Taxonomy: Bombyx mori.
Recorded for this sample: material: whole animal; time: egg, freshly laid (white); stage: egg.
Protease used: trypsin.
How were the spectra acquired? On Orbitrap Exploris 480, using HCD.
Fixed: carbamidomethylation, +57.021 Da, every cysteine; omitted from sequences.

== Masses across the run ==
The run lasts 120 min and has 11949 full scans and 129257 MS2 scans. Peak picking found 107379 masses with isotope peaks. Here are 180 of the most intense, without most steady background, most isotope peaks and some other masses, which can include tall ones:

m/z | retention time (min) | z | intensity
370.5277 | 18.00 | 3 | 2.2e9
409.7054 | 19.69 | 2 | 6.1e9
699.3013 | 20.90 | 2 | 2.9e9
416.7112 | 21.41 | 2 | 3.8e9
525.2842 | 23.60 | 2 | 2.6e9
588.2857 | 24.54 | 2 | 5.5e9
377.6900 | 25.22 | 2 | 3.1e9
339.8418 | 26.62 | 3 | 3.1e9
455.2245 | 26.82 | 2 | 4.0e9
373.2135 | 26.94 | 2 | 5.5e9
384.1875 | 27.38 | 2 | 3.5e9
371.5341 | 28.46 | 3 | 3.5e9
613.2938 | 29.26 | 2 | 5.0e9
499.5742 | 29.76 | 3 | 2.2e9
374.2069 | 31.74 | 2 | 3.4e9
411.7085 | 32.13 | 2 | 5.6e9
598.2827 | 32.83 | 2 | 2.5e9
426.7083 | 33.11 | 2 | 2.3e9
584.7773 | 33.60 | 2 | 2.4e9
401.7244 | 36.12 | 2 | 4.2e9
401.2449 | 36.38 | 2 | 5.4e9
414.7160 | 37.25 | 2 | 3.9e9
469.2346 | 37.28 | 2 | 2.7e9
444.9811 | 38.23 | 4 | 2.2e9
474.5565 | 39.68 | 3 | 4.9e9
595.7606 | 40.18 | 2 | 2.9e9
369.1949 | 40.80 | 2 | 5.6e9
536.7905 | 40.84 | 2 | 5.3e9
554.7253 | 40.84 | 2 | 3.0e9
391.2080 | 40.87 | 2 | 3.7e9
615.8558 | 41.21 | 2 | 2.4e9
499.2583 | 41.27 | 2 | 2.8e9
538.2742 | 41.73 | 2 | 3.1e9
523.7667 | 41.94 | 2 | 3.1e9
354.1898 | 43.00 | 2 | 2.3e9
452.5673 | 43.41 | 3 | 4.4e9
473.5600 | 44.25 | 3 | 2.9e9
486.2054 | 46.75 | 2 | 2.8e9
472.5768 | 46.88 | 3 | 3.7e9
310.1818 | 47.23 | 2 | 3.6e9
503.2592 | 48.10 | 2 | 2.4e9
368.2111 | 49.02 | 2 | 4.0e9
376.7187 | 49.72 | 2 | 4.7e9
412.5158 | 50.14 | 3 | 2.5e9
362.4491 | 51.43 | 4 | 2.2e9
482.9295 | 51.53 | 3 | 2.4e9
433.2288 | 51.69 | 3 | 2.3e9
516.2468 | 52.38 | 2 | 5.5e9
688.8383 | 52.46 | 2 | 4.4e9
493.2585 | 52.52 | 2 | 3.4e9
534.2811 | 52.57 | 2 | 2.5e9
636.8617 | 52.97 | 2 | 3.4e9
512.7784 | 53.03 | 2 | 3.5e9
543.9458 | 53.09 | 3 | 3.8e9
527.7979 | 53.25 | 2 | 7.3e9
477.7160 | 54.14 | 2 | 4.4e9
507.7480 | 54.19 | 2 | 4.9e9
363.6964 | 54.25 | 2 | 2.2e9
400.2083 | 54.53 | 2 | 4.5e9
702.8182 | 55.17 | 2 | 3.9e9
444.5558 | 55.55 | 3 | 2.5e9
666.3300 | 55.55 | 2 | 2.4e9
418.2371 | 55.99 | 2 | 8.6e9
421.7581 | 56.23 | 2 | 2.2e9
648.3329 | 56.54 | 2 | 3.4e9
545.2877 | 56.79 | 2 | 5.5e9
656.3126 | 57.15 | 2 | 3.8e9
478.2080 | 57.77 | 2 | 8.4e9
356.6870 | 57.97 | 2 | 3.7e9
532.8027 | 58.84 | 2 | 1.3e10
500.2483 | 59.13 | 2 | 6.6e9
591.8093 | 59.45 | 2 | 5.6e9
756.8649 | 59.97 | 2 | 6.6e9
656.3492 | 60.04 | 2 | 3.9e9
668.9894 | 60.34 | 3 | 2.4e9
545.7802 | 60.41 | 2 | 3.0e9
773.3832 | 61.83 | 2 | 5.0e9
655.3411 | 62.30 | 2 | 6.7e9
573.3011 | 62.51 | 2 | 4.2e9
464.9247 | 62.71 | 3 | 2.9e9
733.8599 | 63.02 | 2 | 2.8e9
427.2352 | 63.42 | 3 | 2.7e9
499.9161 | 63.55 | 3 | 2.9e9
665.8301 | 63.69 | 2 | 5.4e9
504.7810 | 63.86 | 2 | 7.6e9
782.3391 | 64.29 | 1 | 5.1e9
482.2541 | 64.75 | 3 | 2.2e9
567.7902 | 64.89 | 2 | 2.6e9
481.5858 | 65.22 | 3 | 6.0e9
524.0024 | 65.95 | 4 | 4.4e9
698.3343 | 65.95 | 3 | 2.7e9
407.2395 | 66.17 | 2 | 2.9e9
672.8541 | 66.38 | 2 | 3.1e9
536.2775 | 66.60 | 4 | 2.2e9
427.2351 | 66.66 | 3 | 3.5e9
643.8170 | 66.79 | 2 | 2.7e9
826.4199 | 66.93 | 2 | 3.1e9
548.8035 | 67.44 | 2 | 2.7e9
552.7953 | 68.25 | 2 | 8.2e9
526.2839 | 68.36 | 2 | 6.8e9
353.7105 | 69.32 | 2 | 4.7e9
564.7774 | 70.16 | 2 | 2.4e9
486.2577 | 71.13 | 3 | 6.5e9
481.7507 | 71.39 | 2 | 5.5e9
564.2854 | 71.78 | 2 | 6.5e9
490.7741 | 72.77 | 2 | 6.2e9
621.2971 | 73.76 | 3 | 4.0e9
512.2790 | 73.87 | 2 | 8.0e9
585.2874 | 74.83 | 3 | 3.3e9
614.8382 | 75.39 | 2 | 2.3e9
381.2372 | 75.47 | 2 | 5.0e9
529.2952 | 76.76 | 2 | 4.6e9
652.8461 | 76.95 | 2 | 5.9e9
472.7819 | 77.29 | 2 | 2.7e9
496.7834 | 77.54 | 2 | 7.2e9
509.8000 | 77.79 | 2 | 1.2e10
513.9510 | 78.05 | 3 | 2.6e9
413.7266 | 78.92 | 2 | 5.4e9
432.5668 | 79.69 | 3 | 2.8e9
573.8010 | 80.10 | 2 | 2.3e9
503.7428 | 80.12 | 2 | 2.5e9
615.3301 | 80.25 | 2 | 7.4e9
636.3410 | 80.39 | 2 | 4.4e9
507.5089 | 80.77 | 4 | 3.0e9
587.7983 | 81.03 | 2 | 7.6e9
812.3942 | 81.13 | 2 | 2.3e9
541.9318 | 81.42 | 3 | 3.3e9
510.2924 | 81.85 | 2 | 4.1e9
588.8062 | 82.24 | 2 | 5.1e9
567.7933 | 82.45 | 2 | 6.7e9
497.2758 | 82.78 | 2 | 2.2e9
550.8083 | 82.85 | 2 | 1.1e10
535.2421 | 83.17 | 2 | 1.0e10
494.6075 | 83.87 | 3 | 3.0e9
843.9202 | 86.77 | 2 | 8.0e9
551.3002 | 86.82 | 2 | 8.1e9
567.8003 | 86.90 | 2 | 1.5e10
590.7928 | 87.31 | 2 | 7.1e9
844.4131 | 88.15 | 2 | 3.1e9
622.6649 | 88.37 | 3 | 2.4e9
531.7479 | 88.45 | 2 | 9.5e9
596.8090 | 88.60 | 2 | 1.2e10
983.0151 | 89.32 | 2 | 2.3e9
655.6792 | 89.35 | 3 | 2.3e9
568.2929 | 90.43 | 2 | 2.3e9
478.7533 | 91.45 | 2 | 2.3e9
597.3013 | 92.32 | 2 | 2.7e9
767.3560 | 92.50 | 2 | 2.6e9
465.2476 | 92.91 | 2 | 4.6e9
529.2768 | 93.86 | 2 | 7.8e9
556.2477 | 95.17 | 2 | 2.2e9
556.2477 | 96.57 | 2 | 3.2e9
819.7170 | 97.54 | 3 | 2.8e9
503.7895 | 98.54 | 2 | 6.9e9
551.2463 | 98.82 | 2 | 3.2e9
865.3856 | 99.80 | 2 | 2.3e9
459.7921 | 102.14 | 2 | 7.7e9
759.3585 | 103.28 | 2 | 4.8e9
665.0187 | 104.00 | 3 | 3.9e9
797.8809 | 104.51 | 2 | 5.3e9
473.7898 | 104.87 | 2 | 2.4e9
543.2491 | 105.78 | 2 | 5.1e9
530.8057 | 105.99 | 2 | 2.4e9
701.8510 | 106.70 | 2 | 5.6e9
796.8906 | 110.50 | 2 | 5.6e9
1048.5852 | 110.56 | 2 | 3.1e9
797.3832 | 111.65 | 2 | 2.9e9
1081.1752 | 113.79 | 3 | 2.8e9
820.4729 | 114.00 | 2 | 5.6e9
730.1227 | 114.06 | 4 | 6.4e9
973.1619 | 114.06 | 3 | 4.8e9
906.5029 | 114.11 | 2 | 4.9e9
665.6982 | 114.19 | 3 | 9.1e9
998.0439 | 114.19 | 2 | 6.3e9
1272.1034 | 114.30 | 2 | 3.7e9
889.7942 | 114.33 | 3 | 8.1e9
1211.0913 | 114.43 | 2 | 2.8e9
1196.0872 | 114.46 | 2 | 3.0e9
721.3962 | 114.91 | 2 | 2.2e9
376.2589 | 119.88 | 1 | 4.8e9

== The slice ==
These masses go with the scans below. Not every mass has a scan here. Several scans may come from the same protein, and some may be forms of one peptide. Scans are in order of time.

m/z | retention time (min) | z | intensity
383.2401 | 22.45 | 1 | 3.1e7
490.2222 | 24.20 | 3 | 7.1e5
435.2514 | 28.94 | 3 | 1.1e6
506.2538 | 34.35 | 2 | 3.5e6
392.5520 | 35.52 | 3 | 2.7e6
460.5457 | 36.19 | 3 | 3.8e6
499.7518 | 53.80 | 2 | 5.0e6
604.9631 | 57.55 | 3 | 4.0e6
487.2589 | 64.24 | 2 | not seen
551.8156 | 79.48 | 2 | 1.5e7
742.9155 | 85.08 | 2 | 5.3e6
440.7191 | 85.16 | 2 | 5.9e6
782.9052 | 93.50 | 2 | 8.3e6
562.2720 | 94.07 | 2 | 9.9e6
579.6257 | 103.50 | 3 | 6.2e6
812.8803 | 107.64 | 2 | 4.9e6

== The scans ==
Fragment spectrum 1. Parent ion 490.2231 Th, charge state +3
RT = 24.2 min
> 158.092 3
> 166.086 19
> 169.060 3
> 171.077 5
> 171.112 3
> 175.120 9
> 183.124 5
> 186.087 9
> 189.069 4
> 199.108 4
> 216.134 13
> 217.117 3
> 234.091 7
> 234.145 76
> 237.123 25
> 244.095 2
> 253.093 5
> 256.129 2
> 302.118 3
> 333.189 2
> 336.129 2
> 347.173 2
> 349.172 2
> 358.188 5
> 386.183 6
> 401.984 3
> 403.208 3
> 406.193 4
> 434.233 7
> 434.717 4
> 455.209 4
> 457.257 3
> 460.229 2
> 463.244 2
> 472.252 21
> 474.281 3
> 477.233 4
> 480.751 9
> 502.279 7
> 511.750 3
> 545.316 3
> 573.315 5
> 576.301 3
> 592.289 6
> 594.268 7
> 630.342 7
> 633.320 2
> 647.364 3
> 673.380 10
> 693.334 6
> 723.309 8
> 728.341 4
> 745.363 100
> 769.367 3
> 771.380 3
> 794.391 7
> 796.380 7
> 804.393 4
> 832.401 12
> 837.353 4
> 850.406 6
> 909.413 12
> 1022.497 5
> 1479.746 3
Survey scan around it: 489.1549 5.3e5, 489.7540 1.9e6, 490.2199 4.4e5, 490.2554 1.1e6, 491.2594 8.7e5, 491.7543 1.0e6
Suggested sequence: CTGQIDTTECKR, 0.90
Fragment ions: 175.120 y1, 463.244 y3, 592.289 y4, 693.334 y5, 347.173 y5 2+, 794.391 y6, 909.413 y7, 455.209 y7 2+, 1022.497 y8, 511.750 y8 2+, 158.092 y1-NH3, 234.091 a2

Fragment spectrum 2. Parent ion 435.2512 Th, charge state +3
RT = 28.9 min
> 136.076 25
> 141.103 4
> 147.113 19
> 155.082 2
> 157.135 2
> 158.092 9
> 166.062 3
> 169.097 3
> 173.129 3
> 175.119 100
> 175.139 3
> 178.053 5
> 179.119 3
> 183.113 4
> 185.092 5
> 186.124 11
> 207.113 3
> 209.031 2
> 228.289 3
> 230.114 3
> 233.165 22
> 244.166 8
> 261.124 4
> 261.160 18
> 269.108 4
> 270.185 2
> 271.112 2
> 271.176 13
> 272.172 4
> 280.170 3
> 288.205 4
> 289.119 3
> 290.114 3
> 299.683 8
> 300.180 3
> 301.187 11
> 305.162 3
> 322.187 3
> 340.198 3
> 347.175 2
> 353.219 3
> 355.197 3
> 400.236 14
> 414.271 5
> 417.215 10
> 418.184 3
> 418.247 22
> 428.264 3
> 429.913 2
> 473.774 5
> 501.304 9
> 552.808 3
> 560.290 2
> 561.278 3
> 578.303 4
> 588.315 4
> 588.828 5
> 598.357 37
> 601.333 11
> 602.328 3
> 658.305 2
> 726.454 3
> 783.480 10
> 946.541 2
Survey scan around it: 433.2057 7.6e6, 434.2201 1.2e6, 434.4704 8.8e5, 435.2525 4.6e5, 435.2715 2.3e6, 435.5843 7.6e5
Suggested sequence: KAGTYGKPSIGPK, 0.99
Fragment ions: 147.113 y1, 244.166 y2, 301.187 y3, 414.271 y4, 501.304 y5, 598.357 y6, 299.683 y6 2+, 726.454 y7, 783.480 y8, 946.541 y9, 473.774 y9 2+, 552.808 y11 2+, 183.113 b2-NH3, 340.198 b4-H2O, 560.290 b6-H2O, 230.114 internal AGT, 355.197 internal PSIG, 136.076 immonium Y

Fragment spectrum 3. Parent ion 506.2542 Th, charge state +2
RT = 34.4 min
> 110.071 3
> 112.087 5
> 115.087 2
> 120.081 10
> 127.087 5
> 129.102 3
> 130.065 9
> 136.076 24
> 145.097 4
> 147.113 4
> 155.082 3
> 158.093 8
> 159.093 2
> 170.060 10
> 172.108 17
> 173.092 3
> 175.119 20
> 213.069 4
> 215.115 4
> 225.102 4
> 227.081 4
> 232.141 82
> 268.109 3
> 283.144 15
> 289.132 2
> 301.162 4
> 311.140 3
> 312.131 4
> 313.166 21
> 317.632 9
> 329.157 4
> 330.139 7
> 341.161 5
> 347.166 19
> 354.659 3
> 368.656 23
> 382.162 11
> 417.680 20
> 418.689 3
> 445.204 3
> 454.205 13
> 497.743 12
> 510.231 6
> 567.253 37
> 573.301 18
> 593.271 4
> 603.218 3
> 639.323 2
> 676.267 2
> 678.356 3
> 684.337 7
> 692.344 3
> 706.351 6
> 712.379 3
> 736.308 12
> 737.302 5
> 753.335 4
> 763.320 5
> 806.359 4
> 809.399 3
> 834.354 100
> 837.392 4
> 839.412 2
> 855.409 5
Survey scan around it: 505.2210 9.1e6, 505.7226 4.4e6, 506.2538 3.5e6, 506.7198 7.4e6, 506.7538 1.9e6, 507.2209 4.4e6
Suggested sequence: RYESGLMR, 0.90
Fragment ions: 175.119 y1, 692.344 y6, 855.409 y7, 593.271 b5, 706.351 b6, 837.392 b7, 158.093 y1-NH3, 289.132 y2-NH3, 678.356 a6, 809.399 a7, 497.743 precursor-NH3 2+, 112.087 immonium R-NH3, 136.076 immonium Y

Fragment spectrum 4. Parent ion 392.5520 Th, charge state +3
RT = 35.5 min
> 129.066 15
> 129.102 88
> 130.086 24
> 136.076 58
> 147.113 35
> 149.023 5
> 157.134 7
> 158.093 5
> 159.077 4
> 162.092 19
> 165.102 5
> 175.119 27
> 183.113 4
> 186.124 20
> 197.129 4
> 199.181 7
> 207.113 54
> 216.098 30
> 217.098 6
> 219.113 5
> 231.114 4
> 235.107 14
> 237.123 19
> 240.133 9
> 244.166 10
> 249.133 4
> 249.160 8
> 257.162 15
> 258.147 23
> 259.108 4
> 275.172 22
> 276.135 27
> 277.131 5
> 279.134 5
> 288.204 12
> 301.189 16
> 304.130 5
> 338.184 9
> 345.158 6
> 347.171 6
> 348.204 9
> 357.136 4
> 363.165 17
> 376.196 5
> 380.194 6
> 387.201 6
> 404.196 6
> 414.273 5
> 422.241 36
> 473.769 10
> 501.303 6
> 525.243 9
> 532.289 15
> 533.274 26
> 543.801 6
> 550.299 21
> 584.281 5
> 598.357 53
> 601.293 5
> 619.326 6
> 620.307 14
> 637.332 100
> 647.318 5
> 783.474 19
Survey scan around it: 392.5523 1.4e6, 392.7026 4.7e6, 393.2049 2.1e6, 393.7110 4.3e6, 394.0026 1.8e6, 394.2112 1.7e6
Relative to scan 2, this peptide measures about 128.10 Da lighter. Shared peaks include scan 2's y1, y2, y3, y4, y5, y6, y8 and y9 2+.
Suggested sequence: AGTYGKPSIGPK, 0.99
Fragment ions: 147.113 y1, 244.166 y2, 301.189 y3, 414.273 y4, 501.303 y5, 598.357 y6, 783.474 y8, 473.769 y9 2+, 129.066 b2, 129.102 y1-H2O, 130.086 y1-NH3, 543.801 y11-H2O 2+, 240.133 internal SIG-H2O, 258.147 internal SIG, 136.076 immonium Y

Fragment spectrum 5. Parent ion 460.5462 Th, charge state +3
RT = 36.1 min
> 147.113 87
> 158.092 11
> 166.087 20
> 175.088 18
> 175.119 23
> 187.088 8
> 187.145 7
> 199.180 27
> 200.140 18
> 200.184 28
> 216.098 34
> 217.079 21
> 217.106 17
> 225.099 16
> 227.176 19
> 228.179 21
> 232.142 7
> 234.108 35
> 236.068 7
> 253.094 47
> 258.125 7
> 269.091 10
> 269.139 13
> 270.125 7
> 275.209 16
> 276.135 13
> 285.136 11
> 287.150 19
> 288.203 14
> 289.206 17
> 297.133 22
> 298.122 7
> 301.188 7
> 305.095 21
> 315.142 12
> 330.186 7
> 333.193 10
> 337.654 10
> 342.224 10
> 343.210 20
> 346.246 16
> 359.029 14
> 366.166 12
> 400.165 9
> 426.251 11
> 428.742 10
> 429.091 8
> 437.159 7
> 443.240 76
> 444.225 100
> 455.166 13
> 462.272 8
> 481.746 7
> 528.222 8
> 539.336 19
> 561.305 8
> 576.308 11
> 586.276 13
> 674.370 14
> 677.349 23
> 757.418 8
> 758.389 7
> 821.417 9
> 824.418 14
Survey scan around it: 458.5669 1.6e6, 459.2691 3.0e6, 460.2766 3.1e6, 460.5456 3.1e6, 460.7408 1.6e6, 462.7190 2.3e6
Suggested sequence: no peptide assigned

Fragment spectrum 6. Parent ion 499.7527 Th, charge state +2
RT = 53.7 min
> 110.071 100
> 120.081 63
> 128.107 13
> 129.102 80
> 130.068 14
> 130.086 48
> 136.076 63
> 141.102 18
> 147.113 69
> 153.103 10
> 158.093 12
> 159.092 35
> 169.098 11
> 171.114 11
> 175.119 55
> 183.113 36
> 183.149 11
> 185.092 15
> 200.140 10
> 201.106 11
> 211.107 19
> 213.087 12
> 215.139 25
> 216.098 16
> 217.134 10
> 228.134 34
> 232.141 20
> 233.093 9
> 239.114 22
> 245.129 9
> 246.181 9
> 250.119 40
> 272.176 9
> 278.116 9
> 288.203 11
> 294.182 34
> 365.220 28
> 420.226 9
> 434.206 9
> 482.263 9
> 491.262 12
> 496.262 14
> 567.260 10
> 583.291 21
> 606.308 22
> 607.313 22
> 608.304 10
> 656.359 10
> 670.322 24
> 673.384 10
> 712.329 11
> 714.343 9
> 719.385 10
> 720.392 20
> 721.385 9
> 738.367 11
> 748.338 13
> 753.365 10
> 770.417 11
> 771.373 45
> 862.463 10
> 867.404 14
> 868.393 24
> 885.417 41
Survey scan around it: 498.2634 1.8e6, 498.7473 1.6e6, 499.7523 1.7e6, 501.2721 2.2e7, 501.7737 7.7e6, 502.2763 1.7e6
Suggested sequence: INTSSMAFK, 0.99
Fragment ions: 147.113 y1, 294.182 y2, 365.220 y3, 496.262 y4, 583.291 y5, 670.322 y6, 771.373 y7, 885.417 y8, 228.134 b2, 129.102 y1-H2O, 130.086 y1-NH3, 753.365 y7-H2O, 867.404 y8-H2O, 868.393 y8-NH3, 434.206 y8-H2O 2+, 211.107 b2-NH3, 200.140 a2, 120.081 immonium F

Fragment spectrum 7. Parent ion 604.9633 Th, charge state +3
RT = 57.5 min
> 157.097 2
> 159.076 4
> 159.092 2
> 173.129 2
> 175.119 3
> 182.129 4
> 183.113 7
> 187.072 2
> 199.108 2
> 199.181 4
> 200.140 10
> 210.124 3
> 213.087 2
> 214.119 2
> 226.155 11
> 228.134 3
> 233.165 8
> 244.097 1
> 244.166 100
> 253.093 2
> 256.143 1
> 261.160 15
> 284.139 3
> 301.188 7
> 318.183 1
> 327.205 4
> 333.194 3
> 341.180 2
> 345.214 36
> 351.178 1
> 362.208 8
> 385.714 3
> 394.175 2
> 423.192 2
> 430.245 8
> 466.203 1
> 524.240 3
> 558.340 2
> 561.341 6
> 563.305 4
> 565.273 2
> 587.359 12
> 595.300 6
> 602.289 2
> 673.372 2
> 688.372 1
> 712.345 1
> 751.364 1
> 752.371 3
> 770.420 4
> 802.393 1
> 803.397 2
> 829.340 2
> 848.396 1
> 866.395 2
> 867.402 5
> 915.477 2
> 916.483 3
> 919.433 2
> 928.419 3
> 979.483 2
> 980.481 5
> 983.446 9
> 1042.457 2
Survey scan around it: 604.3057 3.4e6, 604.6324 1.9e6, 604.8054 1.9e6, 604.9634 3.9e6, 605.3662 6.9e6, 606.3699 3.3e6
Suggested sequence: VGGVHDFTDNPDKPWK picked at isotope +1, 0.90
Fragment ions: 333.194 y2, 430.245 y3, 558.340 y4, 673.372 y5, 770.420 y6, 385.714 y6 2+, 157.097 b2, 214.119 b3, 565.273 b6, 712.345 b7, 928.419 b9, 1042.457 b10, 848.396 y15-NH3 2+, 159.092 immonium W

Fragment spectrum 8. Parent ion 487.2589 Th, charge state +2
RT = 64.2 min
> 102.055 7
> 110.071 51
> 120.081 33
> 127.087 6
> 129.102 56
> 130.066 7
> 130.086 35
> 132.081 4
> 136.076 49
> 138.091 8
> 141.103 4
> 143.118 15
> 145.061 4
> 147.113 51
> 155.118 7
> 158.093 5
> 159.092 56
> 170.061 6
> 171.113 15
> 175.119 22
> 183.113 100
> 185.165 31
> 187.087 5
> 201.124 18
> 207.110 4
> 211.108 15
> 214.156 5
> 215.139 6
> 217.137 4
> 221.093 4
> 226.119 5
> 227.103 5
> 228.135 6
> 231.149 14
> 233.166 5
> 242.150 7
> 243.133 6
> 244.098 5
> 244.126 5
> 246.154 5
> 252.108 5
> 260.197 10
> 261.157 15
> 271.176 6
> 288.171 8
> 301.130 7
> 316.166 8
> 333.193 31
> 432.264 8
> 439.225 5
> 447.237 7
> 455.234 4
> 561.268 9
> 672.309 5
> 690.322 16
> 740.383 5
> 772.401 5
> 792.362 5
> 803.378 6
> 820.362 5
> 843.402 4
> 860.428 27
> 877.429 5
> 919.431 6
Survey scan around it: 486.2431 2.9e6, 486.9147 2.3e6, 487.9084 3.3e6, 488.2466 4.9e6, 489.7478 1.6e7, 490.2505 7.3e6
Suggested sequence: LGIENWNK, 0.99
Fragment ions: 147.113 y1, 261.157 y2, 447.237 y3, 690.322 y5, 860.428 y7, 171.113 b2, 129.102 y1-H2O, 130.086 y1-NH3, 672.309 y5-H2O, 843.402 y7-NH3, 143.118 a2, 102.055 immonium E, 159.092 immonium W

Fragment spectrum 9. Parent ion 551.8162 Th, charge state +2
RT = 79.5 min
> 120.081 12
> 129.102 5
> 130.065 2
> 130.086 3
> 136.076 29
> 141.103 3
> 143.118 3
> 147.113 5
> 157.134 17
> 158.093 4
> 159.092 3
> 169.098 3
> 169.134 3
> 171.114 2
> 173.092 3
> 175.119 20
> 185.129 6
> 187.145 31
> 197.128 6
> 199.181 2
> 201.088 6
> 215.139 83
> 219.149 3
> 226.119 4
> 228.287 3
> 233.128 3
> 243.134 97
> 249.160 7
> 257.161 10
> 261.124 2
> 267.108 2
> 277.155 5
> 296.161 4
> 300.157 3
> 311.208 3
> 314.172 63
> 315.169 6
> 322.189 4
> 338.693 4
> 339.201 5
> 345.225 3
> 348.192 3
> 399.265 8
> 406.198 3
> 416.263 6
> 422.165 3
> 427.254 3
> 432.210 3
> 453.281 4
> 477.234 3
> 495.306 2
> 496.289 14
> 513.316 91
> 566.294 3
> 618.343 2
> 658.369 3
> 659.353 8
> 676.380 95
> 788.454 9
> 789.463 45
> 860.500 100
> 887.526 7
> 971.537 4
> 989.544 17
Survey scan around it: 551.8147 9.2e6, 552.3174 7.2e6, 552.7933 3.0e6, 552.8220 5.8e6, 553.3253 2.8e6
Suggested sequence: LEAIYPAGLR, 0.99
Fragment ions: 175.119 y1, 345.225 y3, 416.263 y4, 513.316 y5, 257.161 y5 2+, 676.380 y6, 338.693 y6 2+, 789.463 y7, 860.500 y8, 989.544 y9, 243.134 b2, 314.172 b3, 427.254 b4, 158.093 y1-NH3, 496.289 y5-NH3, 659.353 y6-NH3, 971.537 y9-H2O, 296.161 b3-H2O, 215.139 a2, 141.103 internal PA-CO, 143.118 internal GL-CO, 157.134 internal AI-CO, 169.098 internal PA, 171.114 internal GL, 173.092 internal EA-CO, 185.129 internal AI, 201.088 internal EA, 226.119 internal PAG, 233.128 internal YP-CO, 249.160 internal IY-CO, 261.124 internal YP, 277.155 internal IY, 339.201 internal PAGL, 348.192 internal AIY, 477.234 internal EAIY, 136.076 immonium Y

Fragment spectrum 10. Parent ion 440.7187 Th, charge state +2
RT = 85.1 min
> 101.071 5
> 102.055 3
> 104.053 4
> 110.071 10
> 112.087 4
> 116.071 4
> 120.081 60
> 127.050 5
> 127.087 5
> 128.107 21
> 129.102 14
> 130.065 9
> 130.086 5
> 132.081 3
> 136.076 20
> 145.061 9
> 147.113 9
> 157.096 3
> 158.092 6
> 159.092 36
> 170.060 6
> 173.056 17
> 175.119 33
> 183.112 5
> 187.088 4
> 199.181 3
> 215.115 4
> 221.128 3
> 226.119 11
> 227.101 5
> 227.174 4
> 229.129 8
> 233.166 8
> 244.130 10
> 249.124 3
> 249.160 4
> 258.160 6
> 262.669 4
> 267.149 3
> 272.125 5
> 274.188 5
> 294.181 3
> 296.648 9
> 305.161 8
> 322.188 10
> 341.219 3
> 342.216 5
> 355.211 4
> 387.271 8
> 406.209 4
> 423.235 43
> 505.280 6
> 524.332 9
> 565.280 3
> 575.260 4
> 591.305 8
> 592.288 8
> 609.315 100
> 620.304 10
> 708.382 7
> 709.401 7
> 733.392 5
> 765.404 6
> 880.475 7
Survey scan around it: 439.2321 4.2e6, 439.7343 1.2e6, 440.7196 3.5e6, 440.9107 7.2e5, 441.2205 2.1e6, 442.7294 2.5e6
Suggested sequence: N(+0.98)GVWTFR, 0.99
Fragment ions: 175.119 y1, 322.188 y2, 423.235 y3, 609.315 y4, 305.161 y4 2+, 708.382 y5, 765.404 y6, 173.056 b2, 272.125 b3, 158.092 y1-NH3, 406.209 y3-NH3, 591.305 y4-H2O, 592.288 y4-NH3, 296.648 y4-NH3 2+, 145.061 a2, 244.130 a3, 129.102 internal GV-CO, 157.096 internal GV, 221.128 internal TF-CO, 249.124 internal TF, 112.087 immonium R-NH3, 120.081 immonium F, 159.092 immonium W

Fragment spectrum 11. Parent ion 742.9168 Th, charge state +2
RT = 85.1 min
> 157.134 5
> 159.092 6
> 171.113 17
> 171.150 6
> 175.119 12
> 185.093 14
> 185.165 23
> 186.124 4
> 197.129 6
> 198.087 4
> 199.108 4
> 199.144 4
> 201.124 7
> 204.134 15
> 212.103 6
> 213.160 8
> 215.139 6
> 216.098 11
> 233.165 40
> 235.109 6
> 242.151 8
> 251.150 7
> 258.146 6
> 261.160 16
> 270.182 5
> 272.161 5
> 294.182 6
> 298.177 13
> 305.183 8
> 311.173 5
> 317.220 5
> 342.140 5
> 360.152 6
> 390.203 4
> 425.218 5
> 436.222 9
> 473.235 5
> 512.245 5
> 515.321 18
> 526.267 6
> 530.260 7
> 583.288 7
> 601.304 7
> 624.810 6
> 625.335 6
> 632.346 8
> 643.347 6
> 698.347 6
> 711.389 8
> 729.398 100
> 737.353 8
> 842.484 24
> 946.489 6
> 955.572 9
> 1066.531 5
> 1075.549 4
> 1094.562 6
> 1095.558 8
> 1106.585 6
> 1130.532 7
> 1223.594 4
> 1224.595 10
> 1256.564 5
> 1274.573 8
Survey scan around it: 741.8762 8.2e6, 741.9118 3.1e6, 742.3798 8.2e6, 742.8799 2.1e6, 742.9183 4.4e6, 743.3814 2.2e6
Suggested sequence: VASGSQILPPVMTGK, 0.90
Fragment ions: 204.134 y2, 305.183 y3, 436.222 y4, 632.346 y6, 729.398 y7, 842.484 y8, 955.572 y9, 171.113 b2, 258.146 b3, 530.260 b6, 643.347 b7, 186.124 y2-H2O, 711.389 y7-H2O, 512.245 b6-H2O, 625.335 b7-H2O, 198.087 internal ASG-H2O, 216.098 internal ASG, 294.182 internal PPV, 360.152 internal SGSQ

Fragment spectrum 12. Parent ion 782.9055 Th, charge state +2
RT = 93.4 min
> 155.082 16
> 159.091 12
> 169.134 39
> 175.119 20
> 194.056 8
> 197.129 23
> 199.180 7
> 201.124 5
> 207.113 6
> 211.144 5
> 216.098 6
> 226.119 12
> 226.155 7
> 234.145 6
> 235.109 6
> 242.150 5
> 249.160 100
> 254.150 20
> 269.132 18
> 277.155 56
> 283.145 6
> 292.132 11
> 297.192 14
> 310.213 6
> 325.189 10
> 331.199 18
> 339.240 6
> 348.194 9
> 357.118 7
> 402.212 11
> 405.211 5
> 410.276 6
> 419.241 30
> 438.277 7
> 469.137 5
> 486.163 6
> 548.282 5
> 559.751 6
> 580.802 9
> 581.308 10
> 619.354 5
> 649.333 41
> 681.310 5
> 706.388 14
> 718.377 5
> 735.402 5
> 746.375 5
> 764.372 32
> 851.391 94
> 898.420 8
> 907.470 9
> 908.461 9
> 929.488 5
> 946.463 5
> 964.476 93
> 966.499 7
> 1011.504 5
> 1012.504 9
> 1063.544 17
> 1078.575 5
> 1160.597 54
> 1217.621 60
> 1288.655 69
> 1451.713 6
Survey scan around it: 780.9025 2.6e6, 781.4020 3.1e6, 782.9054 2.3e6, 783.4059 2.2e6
Suggested sequence: LYAGPVLSDTEPFR, 0.99
Fragment ions: 175.119 y1, 419.241 y3, 548.282 y4, 649.333 y5, 851.391 y7, 964.476 y8, 1063.544 y9, 1160.597 y10, 580.802 y10 2+, 1217.621 y11, 1288.655 y12, 1451.713 y13, 277.155 b2, 348.194 b3, 405.211 b4, 402.212 y3-NH3, 946.463 y8-H2O, 249.160 a2, 155.082 internal GP, 169.134 internal PV-CO, 197.129 internal PV, 201.124 internal LS, 207.113 internal YA-CO, 226.119 internal AGP, 235.109 internal YA, 254.150 internal GPV, 292.132 internal YAG, 310.213 internal PVL, 325.189 internal AGPV, 581.308 y10 2+ isotope

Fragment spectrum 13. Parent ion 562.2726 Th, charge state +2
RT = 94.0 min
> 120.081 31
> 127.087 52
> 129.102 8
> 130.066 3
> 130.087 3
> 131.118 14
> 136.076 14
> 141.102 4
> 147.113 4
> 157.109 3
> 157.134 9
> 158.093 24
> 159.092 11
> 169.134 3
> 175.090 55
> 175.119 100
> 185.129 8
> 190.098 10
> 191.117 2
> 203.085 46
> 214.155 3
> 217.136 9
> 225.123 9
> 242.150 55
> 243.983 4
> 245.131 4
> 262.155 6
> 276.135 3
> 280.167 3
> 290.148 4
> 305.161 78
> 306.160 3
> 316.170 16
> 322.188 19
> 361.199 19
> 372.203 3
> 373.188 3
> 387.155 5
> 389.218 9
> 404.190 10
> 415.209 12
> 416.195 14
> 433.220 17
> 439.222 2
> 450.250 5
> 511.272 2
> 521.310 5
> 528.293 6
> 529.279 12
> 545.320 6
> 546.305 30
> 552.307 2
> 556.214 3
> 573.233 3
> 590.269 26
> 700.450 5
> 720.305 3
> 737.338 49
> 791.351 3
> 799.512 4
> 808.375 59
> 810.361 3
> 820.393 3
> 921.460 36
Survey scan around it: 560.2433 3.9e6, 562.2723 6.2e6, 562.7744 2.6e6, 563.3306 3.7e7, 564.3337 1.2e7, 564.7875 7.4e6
Suggested sequence: AMLAFWNDR, 0.99
Fragment ions: 175.119 y1, 290.148 y2, 404.190 y3, 590.269 y4, 737.338 y5, 808.375 y6, 921.460 y7, 203.085 b2, 316.170 b3, 157.109 y1-H2O, 158.093 y1-NH3, 720.305 y5-NH3, 791.351 y6-NH3, 175.090 a2, 157.134 internal LA-CO, 185.129 internal LA, 217.136 internal ML-CO, 245.131 internal ML, 120.081 immonium F, 159.092 immonium W

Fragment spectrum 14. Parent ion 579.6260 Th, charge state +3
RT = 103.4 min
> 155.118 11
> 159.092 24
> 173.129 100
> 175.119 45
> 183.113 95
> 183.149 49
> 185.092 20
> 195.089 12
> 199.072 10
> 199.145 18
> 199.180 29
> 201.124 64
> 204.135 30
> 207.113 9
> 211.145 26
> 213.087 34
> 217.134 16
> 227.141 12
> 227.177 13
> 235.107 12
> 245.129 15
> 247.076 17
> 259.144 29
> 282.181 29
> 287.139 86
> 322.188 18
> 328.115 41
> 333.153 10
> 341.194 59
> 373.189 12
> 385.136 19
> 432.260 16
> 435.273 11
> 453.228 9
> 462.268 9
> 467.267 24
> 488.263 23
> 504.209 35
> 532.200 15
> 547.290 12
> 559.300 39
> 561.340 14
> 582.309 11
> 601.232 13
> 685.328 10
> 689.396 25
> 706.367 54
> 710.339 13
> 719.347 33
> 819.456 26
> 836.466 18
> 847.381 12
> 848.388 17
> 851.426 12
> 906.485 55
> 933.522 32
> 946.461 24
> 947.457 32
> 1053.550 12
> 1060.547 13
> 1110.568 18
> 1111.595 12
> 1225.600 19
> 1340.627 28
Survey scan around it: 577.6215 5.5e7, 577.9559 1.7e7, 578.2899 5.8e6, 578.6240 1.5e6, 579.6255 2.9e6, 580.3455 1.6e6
Suggested sequence: VTVPDDGFSLFAFHGK, 0.99
Fragment ions: 204.135 y2, 341.194 y3, 488.263 y4, 559.300 y5, 706.367 y6, 819.456 y7, 906.485 y8, 1053.550 y9, 1110.568 y10, 1225.600 y11, 1340.627 y12, 719.347 y13 2+, 201.124 b2, 710.339 y13-H2O 2+, 183.113 b2-H2O, 282.181 b3-H2O, 173.129 a2, 185.092 internal PD-CO, 195.089 internal HG, 207.113 internal FS-CO, 213.087 internal PD, 235.107 internal FS, 328.115 internal PDD, 385.136 internal PDDG

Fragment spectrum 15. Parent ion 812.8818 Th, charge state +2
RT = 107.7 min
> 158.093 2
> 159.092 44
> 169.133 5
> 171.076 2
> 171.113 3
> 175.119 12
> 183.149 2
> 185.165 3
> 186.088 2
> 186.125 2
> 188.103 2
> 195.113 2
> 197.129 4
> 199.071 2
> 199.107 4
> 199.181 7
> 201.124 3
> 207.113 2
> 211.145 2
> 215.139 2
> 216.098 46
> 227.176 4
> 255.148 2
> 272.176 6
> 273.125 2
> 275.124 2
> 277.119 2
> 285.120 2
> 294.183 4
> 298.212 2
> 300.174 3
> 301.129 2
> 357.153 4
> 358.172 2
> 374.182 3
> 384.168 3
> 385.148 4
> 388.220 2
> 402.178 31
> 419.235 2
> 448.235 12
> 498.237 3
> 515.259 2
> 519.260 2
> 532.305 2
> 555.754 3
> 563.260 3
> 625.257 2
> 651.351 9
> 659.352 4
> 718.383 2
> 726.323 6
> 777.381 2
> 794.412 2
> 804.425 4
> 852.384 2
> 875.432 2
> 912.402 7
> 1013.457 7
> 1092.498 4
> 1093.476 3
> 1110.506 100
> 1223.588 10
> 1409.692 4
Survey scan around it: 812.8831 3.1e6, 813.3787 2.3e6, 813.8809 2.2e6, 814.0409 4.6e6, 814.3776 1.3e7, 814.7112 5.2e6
Suggested sequence: TNWLPTWYDAAMR, 0.99
Fragment ions: 175.119 y1, 448.235 y4, 563.260 y5, 726.323 y6, 912.402 y7, 1013.457 y8, 1110.506 y9, 555.754 y9 2+, 1223.588 y10, 216.098 b2, 402.178 b3, 515.259 b4, 158.093 y1-NH3, 1092.498 y9-H2O, 1093.476 y9-NH3, 199.071 b2-NH3, 384.168 b3-H2O, 385.148 b3-NH3, 498.237 b4-NH3, 188.103 a2, 374.182 a3, 171.113 internal PT-CO, 183.149 internal LP-CO, 199.107 internal PT, 211.145 internal LP, 272.176 internal WL-CO, 300.174 internal WL, 301.129 internal NW, 159.092 immonium W

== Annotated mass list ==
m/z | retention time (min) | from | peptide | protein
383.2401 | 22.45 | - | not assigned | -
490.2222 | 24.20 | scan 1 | CTGQIDTTECKR | bGRP3
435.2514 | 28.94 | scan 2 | KAGTYGKPSIGPK | Transgelin (Q1HQ70)
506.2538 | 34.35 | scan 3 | RYESGLMR | bGRP3
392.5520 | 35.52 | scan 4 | AGTYGKPSIGPK | Transgelin (Q1HQ70)
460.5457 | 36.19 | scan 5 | not assigned | -
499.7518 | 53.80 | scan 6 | INTSSMAFK | Transgelin (Q1HQ70)
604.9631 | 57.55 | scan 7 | VGGVHDFTDNPDKPWK picked at isotope +1 | bGRP3
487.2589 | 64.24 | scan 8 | LGIENWNK | bGRP3
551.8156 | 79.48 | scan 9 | LEAIYPAGLR | bGRP3
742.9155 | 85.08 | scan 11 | VASGSQILPPVMTGK | bGRP3
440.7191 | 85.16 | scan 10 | N(+0.98)GVWTFR | bGRP3
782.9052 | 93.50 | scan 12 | LYAGPVLSDTEPFR | bGRP3
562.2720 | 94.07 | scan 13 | AMLAFWNDR | bGRP3
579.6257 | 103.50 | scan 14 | VTVPDDGFSLFAFHGK | bGRP3
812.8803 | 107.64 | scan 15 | TNWLPTWYDAAMR | bGRP3

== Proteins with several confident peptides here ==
- Scans 1, 3, 7, 8, 9, 10, 11, 12, 13, 14 and 15: 11 peptides of Beta-1,3-glucan recognition protein 3 (bGRP3, B5BSX8). These scans cover residues 31-56, 78-84, 252-278, 321-328, 342-355, 363-370, 438-453 and 459-480 of its 489 residues.
- Scans 2, 4 and 6: 3 peptides of Transgelin (732906, Q1HQ70). These scans cover residues 77-85 and 132-144 of its 188 residues.